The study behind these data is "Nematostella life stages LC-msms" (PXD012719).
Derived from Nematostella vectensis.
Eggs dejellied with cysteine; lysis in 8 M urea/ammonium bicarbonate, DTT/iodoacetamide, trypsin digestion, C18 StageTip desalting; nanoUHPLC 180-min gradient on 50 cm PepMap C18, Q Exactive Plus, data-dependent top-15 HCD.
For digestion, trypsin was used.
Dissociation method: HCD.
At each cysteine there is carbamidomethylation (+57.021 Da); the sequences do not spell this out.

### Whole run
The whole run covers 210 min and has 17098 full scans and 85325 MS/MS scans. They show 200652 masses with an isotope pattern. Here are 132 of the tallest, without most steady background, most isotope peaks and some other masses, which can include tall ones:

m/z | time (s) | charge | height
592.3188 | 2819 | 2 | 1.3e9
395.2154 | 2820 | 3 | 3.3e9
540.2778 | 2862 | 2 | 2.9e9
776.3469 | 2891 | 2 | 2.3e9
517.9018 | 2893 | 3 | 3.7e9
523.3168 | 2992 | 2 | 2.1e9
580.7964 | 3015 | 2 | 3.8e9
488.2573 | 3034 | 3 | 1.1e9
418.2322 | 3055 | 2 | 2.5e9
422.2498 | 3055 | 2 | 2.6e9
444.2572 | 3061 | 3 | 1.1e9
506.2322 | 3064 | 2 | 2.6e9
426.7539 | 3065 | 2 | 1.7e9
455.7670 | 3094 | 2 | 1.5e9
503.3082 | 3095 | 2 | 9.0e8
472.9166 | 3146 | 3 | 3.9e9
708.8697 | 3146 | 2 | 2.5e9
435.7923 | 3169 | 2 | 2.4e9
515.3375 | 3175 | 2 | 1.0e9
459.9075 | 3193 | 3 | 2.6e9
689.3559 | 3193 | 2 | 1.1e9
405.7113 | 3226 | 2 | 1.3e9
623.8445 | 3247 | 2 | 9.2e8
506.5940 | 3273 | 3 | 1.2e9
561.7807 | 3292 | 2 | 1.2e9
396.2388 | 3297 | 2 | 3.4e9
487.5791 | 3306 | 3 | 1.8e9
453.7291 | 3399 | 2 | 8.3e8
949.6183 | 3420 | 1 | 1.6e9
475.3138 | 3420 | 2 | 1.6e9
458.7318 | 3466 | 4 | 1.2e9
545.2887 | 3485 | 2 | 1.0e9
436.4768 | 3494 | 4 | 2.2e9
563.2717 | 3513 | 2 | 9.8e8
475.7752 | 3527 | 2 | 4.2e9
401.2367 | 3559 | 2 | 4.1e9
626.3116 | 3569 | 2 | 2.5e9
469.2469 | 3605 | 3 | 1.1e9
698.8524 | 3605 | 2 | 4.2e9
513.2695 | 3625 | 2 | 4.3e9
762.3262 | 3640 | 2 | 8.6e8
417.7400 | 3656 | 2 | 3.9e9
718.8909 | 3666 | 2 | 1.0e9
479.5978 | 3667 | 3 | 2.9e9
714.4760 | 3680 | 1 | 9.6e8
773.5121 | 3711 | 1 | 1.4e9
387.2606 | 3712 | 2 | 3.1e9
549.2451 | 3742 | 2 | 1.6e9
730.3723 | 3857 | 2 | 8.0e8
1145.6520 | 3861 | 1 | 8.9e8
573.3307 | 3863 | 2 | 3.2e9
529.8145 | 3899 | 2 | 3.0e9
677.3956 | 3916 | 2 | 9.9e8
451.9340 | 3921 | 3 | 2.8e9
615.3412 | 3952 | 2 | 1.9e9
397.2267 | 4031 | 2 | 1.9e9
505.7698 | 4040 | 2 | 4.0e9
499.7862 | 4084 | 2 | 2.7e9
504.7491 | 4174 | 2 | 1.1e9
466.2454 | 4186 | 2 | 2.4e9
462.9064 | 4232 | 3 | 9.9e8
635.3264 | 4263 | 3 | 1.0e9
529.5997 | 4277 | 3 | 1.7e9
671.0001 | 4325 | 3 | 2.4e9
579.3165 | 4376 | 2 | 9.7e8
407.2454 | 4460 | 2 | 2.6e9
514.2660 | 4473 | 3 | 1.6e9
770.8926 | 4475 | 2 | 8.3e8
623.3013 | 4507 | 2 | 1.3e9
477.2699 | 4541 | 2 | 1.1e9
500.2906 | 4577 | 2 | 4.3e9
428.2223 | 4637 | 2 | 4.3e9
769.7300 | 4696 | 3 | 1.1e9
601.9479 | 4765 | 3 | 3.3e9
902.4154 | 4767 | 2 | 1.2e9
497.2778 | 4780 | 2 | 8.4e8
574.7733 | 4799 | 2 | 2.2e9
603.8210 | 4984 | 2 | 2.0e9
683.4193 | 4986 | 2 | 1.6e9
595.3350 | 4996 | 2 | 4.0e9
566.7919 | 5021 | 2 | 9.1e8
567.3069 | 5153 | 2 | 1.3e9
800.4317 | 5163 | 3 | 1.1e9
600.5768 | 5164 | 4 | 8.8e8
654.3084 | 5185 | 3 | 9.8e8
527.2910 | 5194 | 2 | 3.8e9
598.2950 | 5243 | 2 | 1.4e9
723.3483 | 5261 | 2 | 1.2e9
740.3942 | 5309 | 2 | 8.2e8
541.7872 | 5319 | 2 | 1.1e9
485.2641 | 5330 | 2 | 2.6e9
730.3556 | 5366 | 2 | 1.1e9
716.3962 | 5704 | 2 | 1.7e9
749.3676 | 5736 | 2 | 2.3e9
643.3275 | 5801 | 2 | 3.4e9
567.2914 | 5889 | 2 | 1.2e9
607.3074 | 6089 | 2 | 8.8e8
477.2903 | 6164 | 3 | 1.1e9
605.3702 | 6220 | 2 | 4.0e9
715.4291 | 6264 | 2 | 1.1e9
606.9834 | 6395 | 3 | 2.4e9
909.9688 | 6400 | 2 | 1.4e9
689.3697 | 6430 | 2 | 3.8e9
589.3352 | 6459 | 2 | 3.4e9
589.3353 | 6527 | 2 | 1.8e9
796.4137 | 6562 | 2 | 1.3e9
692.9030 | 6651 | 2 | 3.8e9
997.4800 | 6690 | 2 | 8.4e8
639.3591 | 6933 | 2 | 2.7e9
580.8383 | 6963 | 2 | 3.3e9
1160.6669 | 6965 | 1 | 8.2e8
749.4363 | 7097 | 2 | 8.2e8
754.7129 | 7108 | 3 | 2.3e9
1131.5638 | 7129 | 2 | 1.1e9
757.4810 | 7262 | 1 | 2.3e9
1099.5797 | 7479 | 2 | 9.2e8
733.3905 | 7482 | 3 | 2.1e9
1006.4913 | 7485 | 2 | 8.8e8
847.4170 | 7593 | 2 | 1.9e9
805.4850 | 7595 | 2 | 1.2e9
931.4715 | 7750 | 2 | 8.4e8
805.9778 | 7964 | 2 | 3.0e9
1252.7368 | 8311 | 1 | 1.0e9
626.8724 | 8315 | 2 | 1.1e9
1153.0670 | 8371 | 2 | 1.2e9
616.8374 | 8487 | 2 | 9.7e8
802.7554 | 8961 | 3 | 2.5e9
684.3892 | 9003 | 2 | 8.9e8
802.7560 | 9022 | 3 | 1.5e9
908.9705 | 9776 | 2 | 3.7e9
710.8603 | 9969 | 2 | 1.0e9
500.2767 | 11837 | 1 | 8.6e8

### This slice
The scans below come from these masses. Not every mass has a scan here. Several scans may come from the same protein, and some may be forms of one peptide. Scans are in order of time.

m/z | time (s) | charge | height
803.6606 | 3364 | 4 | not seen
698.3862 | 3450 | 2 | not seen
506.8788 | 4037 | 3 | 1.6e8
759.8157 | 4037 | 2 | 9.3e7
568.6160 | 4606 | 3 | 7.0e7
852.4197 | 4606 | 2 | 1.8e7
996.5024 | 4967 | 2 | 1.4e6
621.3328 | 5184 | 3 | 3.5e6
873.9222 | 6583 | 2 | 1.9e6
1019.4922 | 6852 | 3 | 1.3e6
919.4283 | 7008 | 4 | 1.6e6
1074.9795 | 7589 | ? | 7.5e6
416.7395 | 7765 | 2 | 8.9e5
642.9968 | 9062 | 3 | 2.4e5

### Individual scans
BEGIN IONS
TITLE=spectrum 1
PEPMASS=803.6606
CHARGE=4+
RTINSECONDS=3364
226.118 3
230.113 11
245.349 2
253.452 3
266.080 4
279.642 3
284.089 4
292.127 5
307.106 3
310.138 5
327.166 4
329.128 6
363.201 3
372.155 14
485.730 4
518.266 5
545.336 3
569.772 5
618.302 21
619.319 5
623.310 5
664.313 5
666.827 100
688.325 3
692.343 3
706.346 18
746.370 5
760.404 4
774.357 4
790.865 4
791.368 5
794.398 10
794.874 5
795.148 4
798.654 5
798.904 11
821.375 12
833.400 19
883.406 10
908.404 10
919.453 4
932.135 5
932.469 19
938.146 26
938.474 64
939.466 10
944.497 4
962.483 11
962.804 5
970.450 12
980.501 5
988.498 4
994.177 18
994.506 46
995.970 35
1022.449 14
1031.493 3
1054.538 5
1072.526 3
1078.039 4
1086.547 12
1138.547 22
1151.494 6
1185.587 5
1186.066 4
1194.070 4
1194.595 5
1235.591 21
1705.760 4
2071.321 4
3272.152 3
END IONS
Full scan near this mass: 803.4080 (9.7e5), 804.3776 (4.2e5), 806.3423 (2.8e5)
Putative peptide: QTPAPNTLNTPIKKPQESLENSDSTTQNR selected as M+2
ID confidence: 85%
From: PH domain-containing protein (NEMVEDRAFT_v1g240155, A7RRG1)
Peak labels:
y4 518.266
y5 619.319
y6 706.346
y7 821.375
y8 908.404
y9 1022.449
y10 1151.494
y15 1705.760
y18³⁺ 692.343
y19²⁺ 1086.547
y25³⁺ 938.146
y27³⁺ 994.177
b2 230.113
b3 327.166
y19-NH3²⁺ 1078.039
y21-NH3²⁺ 1185.587
b3-NH3 310.138
b9-H2O 919.453
parent-H2O⁴⁺ 798.654
parent-NH3⁴⁺ 798.904
y25³⁺ 13C 938.474
y27³⁺ 13C 994.506

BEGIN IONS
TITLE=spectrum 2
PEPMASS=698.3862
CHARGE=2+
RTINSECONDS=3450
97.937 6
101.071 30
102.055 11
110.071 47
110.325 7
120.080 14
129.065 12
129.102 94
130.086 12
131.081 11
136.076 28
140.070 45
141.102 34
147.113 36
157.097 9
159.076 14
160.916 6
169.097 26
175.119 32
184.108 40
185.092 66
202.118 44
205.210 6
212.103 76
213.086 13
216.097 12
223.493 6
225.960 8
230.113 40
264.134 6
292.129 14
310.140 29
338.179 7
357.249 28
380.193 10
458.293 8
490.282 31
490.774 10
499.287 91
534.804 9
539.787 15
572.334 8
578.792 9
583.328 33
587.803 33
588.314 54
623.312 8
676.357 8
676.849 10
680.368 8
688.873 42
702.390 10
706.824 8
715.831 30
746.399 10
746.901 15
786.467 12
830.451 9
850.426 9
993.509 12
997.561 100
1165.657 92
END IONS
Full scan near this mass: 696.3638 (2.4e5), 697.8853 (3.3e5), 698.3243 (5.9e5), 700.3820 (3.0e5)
Putative peptide: QTPAPNTLNTPIK selected as M+1
ID confidence: 99%
From: PH domain-containing protein (NEMVEDRAFT_v1g240155, A7RRG1)
Peak labels:
y1 147.113
y3 357.249
y4 458.293
y5 572.334
y7 786.467
y9 997.561
y9²⁺ 499.287
y10²⁺ 534.804
y11 1165.657
y11²⁺ 583.328
b2 230.113
y1-H2O 129.102
y1-NH3 130.086
y9-H2O²⁺ 490.282
y9-NH3²⁺ 490.774
b2-H2O 212.103
b2-NH3 213.086
b3-NH3 310.140
b4-H2O 380.193
a1 101.071
a2 202.118
parent-H2O²⁺ 688.873
internal-PA-CO 141.102
internal-PA 169.097
internal-NT 216.097

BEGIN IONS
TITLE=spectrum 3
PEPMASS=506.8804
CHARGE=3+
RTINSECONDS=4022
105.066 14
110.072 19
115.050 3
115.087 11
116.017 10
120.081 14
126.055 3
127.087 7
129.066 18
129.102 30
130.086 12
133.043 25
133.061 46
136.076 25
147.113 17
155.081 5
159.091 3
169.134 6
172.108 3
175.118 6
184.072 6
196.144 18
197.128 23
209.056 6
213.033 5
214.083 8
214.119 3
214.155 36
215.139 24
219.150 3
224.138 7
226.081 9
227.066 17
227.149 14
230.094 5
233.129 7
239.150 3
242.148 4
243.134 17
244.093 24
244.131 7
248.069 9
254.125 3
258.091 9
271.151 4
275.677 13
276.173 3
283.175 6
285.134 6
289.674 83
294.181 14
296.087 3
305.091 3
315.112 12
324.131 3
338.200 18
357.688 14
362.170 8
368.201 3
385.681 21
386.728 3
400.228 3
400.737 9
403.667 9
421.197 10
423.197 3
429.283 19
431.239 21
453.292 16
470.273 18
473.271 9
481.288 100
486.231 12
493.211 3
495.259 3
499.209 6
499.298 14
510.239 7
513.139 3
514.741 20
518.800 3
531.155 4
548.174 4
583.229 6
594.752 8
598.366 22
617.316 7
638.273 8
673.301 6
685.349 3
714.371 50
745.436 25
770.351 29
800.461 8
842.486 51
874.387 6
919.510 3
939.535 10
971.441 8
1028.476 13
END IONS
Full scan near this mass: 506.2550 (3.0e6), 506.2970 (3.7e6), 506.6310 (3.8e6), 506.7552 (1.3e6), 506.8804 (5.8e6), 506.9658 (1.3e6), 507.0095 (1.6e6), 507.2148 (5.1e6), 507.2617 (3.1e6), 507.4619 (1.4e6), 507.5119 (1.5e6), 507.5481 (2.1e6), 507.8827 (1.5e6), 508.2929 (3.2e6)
Putative peptide: DQSCGPCPWHFK
ID confidence: 99%
From: Uncharacterized protein (NEMVEDRAFT_v1g201621, A7RSV3)
Peak labels:
y1 147.113
y2 294.181
y3 431.239
y4 617.316
y5 714.371
y5²⁺ 357.688
y7²⁺ 486.231
y8 1028.476
y8²⁺ 514.741
y9²⁺ 594.752
y10²⁺ 638.273
b2 244.093
b5 548.174
y1-H2O 129.102
y1-NH3 130.086
y2-H2O 276.173
b2-H2O 226.081
b2-NH3 227.066
b5-NH3 531.155
internal-SCG 305.091
internal-CGP 315.112
internal-PWH 421.197
immonium H 110.072
immonium F 120.081
immonium C(cam) 133.043
immonium W 159.091

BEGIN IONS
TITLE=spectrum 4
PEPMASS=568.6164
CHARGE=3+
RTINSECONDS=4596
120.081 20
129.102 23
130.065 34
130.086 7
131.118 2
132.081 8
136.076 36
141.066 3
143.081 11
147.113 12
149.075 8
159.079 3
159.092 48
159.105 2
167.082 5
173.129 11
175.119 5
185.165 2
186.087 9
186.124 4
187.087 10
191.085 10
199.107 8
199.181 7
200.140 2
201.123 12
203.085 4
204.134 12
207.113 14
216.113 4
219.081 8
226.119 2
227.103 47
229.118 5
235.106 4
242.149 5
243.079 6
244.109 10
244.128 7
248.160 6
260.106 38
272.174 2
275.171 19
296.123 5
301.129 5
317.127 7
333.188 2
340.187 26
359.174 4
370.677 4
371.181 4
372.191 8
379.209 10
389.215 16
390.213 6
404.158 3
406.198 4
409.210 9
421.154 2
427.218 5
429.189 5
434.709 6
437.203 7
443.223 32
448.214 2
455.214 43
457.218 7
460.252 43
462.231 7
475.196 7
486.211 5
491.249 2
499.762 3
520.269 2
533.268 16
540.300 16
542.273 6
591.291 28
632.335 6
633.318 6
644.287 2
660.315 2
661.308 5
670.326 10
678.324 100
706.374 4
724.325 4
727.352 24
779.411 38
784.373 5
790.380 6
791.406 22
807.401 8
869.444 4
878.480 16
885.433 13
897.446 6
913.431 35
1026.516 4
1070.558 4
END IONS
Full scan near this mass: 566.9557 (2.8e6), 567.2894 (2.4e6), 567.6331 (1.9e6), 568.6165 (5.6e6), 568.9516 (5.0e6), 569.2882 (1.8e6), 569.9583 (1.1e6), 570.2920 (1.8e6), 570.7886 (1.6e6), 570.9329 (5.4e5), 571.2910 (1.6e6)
Putative peptide: LQHYGAGWLSMANAGK
ID confidence: 99%
From: Peptidyl-prolyl cis-trans isomerase (NEMVEDRAFT_v1g191841, A7SNV5)
Peak labels:
y1 147.113
y2 204.134
y3 275.171
y4 389.215
y5 460.252
y6 591.291
y7 678.324
y8 791.406
b2 242.149
b3 379.209
b4 542.273
b6 670.326
b7 727.352
b8 913.431
b8²⁺ 457.218
b9 1026.516
y1-H2O 129.102
y1-NH3 130.086
y2-H2O 186.124
y4-NH3 372.191
y5-NH3 443.223
y7-H2O 660.315
b8-H2O²⁺ 448.214
a8 885.433
internal-LS-CO 173.129
internal-AN 186.087
internal-SM-CO 191.085
internal-LS 201.123
internal-MA 203.085
internal-GW-CO 216.113
internal-SM 219.081
internal-GW 244.109
internal-HY 301.129
internal-MAN 317.127
internal-SMAN 404.158
internal-QHY 429.189
internal-QHYG 486.211
immonium Y 136.076
immonium W 159.092

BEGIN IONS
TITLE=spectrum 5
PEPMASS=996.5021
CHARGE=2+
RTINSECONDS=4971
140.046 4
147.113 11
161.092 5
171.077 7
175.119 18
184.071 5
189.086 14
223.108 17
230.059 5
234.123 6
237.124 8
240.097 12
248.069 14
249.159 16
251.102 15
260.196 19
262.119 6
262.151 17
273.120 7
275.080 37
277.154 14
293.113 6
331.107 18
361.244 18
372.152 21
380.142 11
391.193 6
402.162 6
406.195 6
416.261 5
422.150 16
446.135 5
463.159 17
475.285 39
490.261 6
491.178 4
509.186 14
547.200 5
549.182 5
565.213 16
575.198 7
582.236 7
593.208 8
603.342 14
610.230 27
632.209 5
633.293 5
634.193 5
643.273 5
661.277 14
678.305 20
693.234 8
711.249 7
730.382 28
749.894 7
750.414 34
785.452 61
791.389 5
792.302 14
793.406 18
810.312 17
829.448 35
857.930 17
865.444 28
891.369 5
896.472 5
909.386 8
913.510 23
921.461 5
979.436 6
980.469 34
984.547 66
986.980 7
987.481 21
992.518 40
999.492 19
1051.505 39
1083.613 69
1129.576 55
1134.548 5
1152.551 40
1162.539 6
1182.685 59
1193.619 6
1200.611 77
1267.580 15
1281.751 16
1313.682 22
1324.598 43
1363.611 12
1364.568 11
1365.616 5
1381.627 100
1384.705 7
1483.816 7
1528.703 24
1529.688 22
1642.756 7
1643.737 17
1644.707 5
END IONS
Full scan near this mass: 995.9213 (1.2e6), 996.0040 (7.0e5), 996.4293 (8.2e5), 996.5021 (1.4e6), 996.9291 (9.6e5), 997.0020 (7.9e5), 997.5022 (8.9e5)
Putative peptide: SYEESDVVVAQPVVVESR
ID confidence: 99%
From: PH domain-containing protein (NEMVEDRAFT_v1g240155, A7RRG1)
Peak labels:
y1 175.119
y2 262.151
y3 391.193
y4 490.261
y7 785.452
y8 913.510
y9 984.547
y10 1083.613
y11 1182.685
y12 1281.751
y14 1483.816
b2 251.102
b3 380.142
b4 509.186
b6 711.249
b7 810.312
b8 909.386
b4-H2O 491.178
b6-H2O 693.234
b7-H2O 792.302
b8-H2O 891.369
a2 223.108

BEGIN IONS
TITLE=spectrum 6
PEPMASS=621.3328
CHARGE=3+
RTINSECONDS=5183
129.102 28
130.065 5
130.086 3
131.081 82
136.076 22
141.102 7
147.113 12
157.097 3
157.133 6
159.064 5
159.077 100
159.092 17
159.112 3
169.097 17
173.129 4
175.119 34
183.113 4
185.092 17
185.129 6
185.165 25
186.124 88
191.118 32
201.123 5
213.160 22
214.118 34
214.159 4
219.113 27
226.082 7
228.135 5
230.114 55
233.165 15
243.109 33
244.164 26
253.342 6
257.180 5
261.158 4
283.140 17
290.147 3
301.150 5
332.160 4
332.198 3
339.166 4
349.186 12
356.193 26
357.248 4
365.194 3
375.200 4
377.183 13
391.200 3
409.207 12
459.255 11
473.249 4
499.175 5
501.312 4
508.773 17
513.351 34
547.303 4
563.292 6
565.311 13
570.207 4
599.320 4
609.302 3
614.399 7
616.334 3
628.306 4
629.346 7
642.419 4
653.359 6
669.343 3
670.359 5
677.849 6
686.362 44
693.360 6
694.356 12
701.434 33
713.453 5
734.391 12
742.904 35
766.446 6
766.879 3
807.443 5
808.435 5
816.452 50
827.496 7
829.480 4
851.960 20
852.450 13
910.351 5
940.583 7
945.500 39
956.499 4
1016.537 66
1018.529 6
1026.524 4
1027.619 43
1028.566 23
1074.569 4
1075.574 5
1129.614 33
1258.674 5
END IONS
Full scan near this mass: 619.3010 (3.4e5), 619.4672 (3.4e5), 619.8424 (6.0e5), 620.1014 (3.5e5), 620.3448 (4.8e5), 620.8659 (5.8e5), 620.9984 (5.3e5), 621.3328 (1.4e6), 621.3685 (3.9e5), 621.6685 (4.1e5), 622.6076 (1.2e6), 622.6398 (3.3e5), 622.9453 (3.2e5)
Putative peptide: SAAFLNQLAEDSTPIKR selected as M+1
ID confidence: 99%
From: PH domain-containing protein (NEMVEDRAFT_v1g240155, A7RRG1)
Peak labels:
y1 175.119
y4 513.351
y4²⁺ 257.180
y5 614.399
y6 701.434
y7 816.452
y8 945.500
y8²⁺ 473.249
y9 1016.537
y9²⁺ 508.773
y10 1129.614
y10²⁺ 565.311
y11²⁺ 629.346
y12²⁺ 686.362
y13²⁺ 742.904
y15²⁺ 851.960
b2 159.077
b3 230.114
b4 377.183
y12-NH3²⁺ 677.849
y13-NH3²⁺ 734.391
y14-H2O²⁺ 807.443
a2 131.081
a4 349.186
internal-LA-CO 157.133
internal-LA 185.129
internal-AF-CO 191.118
internal-AF 219.113
internal-LN 228.135
internal-FL-CO 233.165
internal-NQ 243.109
internal-FL 261.158
internal-AFL 332.198
internal-LNQ 356.193
internal-FLN 375.200

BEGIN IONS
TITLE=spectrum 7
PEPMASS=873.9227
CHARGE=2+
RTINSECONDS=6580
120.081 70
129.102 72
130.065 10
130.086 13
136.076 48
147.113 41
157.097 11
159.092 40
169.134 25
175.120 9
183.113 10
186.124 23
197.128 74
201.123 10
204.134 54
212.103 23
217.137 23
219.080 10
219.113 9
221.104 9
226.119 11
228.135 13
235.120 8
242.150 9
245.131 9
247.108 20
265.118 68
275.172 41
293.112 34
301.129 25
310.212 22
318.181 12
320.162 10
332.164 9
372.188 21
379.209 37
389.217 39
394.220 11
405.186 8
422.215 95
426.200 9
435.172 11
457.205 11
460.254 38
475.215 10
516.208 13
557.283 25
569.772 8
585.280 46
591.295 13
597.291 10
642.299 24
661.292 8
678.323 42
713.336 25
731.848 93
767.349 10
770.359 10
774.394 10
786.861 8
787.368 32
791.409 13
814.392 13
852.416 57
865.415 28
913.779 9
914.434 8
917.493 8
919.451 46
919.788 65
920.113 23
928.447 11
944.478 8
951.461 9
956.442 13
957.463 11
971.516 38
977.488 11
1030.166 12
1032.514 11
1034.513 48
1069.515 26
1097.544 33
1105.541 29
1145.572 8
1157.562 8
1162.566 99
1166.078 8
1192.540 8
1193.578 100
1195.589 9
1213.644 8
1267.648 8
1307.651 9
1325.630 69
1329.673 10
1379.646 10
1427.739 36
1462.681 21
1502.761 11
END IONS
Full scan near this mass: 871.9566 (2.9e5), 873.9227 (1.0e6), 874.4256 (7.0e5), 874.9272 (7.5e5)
Relative to scan 4, this peptide measures about 43.00 Da heavier. Recurring here: scan 4's y1, y2, y3, y4, y5, y6, y7 and y8. Shifted by that mass: scan 4's b3 to 422.215, b4 to 585.280, b6 to 713.336, b7 to 770.359, b8 to 956.442.
Putative peptide: (carb)-LQHYGAGWLSMANAGK
ID confidence: 90%
From: Peptidyl-prolyl cis-trans isomerase (NEMVEDRAFT_v1g191841, A7SNV5)
Peak labels:
y1 147.113
y2 204.134
y3 275.172
y4 389.217
y5 460.254
y6 591.295
y7 678.323
y8 791.409
y9 977.488
y10 1034.513
y11 1105.541
y12 1162.566
y13 1325.630
y14 1462.681
y14²⁺ 731.848
b1 157.097
b3 422.215
b4 585.280
b5 642.299
b6 713.336
b7 770.359
b8 956.442
b9 1069.515
y1-NH3 130.086
y2-H2O 186.124
y4-NH3 372.188
y7-NH3 661.292
y15-NH3²⁺ 787.368
b3-NH3 405.186
b10-H2O²⁺ 569.772
a1 129.102
a3 394.220
a4 557.283
a8 928.447
parent-NH3²⁺ 865.415
internal-LS-H2O 183.113
internal-LS 201.123
internal-SM 219.080
internal-HY 301.129
internal-LSM 332.164
immonium Y 136.076
immonium W 159.092

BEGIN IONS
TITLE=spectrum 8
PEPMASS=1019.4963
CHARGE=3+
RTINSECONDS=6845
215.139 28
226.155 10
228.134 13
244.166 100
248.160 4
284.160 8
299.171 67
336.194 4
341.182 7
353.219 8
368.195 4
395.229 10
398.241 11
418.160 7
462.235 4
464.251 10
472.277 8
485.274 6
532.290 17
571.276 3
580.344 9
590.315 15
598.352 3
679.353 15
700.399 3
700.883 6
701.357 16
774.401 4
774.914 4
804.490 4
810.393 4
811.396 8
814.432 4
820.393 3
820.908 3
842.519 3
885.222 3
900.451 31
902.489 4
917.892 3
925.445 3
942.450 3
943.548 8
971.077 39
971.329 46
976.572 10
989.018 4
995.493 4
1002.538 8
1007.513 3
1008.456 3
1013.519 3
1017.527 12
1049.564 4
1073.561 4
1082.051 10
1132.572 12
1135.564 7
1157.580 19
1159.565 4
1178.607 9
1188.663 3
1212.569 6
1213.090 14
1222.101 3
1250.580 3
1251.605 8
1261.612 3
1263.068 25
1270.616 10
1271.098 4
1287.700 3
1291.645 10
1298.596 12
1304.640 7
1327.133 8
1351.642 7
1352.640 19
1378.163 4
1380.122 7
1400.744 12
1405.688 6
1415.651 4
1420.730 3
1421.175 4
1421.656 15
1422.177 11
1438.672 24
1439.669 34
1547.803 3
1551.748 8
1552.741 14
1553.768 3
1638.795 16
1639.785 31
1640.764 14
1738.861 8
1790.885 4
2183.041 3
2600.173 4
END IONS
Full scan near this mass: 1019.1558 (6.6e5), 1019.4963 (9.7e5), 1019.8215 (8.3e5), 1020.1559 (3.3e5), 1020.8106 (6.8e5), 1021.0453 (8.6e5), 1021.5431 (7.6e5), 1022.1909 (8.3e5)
Putative peptide: TLSTNDCTEGNTLTFPDKFVLNDLDPK selected as M+1
ID confidence: 95%
From: PH domain-containing protein (NEMVEDRAFT_v1g240155, A7RRG1)
Peak labels:
y2 244.166
y4 472.277
y6 701.357
y7 814.432
y10 1188.663
y12 1400.744
y12²⁺ 700.883
y13 1547.803
y13²⁺ 774.401
y17²⁺ 989.018
y18²⁺ 1017.527
y19²⁺ 1082.051
y20²⁺ 1132.572
y21²⁺ 1212.569
y23²⁺ 1327.133
y25²⁺ 1421.175
b2 215.139
y2-H2O 226.155
y3-H2O 341.182
y22-NH3²⁺ 1261.612
b3-H2O 284.160
internal-STND 418.160
internal-PDKFVL 700.399

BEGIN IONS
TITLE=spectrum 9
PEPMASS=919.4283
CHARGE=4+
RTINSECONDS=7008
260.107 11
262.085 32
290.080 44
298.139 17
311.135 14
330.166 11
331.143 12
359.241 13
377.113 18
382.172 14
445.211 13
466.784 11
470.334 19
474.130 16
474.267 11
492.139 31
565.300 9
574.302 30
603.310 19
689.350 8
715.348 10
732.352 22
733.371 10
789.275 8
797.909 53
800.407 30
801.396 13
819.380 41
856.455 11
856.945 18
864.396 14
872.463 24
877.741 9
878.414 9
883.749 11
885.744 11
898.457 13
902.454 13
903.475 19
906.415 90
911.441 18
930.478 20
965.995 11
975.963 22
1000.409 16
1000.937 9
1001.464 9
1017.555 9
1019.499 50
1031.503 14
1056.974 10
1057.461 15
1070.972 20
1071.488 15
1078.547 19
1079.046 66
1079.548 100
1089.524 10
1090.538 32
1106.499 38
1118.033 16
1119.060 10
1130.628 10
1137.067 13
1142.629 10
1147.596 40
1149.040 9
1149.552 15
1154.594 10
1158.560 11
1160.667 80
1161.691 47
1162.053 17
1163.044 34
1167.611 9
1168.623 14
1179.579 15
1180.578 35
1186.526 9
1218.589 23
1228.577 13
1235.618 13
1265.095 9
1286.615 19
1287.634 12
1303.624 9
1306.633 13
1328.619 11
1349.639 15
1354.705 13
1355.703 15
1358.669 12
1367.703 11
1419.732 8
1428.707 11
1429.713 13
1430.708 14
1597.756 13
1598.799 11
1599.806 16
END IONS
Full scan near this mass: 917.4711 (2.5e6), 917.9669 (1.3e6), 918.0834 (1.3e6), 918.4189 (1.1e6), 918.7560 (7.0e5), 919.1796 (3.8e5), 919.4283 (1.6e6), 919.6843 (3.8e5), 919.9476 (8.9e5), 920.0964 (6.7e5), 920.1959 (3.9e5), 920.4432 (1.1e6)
Putative peptide: VISIGDVSGAHKGNESQDACDAIMQALSSEEDIAR selected as M+1
ID confidence: 80%
Competing matches: VISIGDVSGAHKGN(deam)ESQDACDAIMQALSSEEDIAR (10%)
From: PH domain-containing protein (NEMVEDRAFT_v1g240155, A7RRG1)
Peak labels, assuming the first:
y3 359.241
y4 474.267
y5 603.310
y6 732.352
y7 819.380
y8 906.415
y9 1019.499
y10 1090.538
y11 1218.589
y12 1349.639
b21²⁺ 1070.972
b22²⁺ 1106.499
b23²⁺ 1163.044
b26³⁺ 885.744
internal-MQA 331.143

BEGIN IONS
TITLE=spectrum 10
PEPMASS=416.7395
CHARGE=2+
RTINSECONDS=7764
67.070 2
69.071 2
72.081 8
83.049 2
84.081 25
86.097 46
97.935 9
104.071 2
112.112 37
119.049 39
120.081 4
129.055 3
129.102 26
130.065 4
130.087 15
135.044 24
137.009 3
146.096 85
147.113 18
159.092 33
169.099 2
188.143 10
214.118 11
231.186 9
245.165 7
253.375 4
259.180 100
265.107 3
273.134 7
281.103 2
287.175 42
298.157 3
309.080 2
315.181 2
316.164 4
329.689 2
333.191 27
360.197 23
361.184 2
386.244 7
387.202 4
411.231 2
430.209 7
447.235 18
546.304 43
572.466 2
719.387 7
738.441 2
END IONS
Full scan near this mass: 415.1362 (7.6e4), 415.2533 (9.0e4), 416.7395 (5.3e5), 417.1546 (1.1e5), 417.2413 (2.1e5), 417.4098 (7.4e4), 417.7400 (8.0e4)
Putative peptide: no reliable match

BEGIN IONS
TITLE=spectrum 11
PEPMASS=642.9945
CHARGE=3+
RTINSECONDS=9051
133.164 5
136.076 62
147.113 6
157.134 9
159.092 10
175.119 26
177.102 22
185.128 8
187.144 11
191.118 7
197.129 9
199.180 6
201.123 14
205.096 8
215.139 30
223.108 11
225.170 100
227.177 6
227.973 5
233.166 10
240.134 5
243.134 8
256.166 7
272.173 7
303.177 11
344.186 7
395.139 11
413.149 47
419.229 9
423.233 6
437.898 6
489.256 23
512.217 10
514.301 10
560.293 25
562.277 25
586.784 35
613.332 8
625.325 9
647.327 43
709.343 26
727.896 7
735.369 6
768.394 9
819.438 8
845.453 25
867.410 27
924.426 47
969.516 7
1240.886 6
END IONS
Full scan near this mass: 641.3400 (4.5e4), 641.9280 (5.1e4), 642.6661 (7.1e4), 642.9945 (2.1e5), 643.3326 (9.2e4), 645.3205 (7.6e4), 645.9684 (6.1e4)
Putative peptide: GFLTILEDIGGYSAWQR selected as M+1
ID confidence: 99%
From: PH domain-containing protein (NEMVEDRAFT_v1g240155, A7RRG1)
Peak labels:
y1 175.119
y2 303.177
y3 489.256
y4 560.293
y5 647.327
y7 867.410
y8 924.426
b2 205.096
b4 419.229
b5-H2O 514.301
a2 177.102
immonium Y 136.076
immonium W 159.092

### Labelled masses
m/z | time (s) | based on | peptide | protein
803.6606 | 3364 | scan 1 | QTPAPNTLNTPIKKPQESLENSDSTTQNR selected as M+2 | PH domain-containing protein (A7RRG1)
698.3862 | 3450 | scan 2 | QTPAPNTLNTPIK selected as M+1 | PH domain-containing protein (A7RRG1)
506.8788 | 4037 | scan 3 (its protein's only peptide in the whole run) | DQSCGPCPWHFK | Uncharacterized protein (A7RSV3) (rests on one peptide)
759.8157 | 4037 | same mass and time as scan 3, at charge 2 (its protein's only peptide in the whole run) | DQSCGPCPWHFK | Uncharacterized protein (A7RSV3) (rests on one peptide)
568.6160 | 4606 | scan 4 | LQHYGAGWLSMANAGK | Peptidyl-prolyl cis-trans isomerase (A7SNV5)
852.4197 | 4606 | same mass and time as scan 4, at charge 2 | LQHYGAGWLSMANAGK | Peptidyl-prolyl cis-trans isomerase (A7SNV5)
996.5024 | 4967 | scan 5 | SYEESDVVVAQPVVVESR | PH domain-containing protein (A7RRG1)
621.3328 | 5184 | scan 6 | SAAFLNQLAEDSTPIKR selected as M+1 | PH domain-containing protein (A7RRG1)
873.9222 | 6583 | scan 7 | (carb)-LQHYGAGWLSMANAGK | Peptidyl-prolyl cis-trans isomerase (A7SNV5)
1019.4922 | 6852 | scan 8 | TLSTNDCTEGNTLTFPDKFVLNDLDPK selected as M+1 | PH domain-containing protein (A7RRG1)
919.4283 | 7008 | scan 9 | VISIGDVSGAHKGNESQDACDAIMQALSSEEDIAR selected as M+1 (uncertain) | PH domain-containing protein (A7RRG1)
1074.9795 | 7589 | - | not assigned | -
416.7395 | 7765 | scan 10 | not assigned | -
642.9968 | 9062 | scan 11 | GFLTILEDIGGYSAWQR selected as M+1 | PH domain-containing protein (A7RRG1)

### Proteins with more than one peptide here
- Scans 1, 2, 5, 6, 8, 9 and 11: 7 peptides of PH domain-containing protein (NEMVEDRAFT_v1g240155, A7RRG1). These scans cover residues 63-91, 198-214, 356-373, 416-450, 743-769 and 870-886 of its 1024 residues.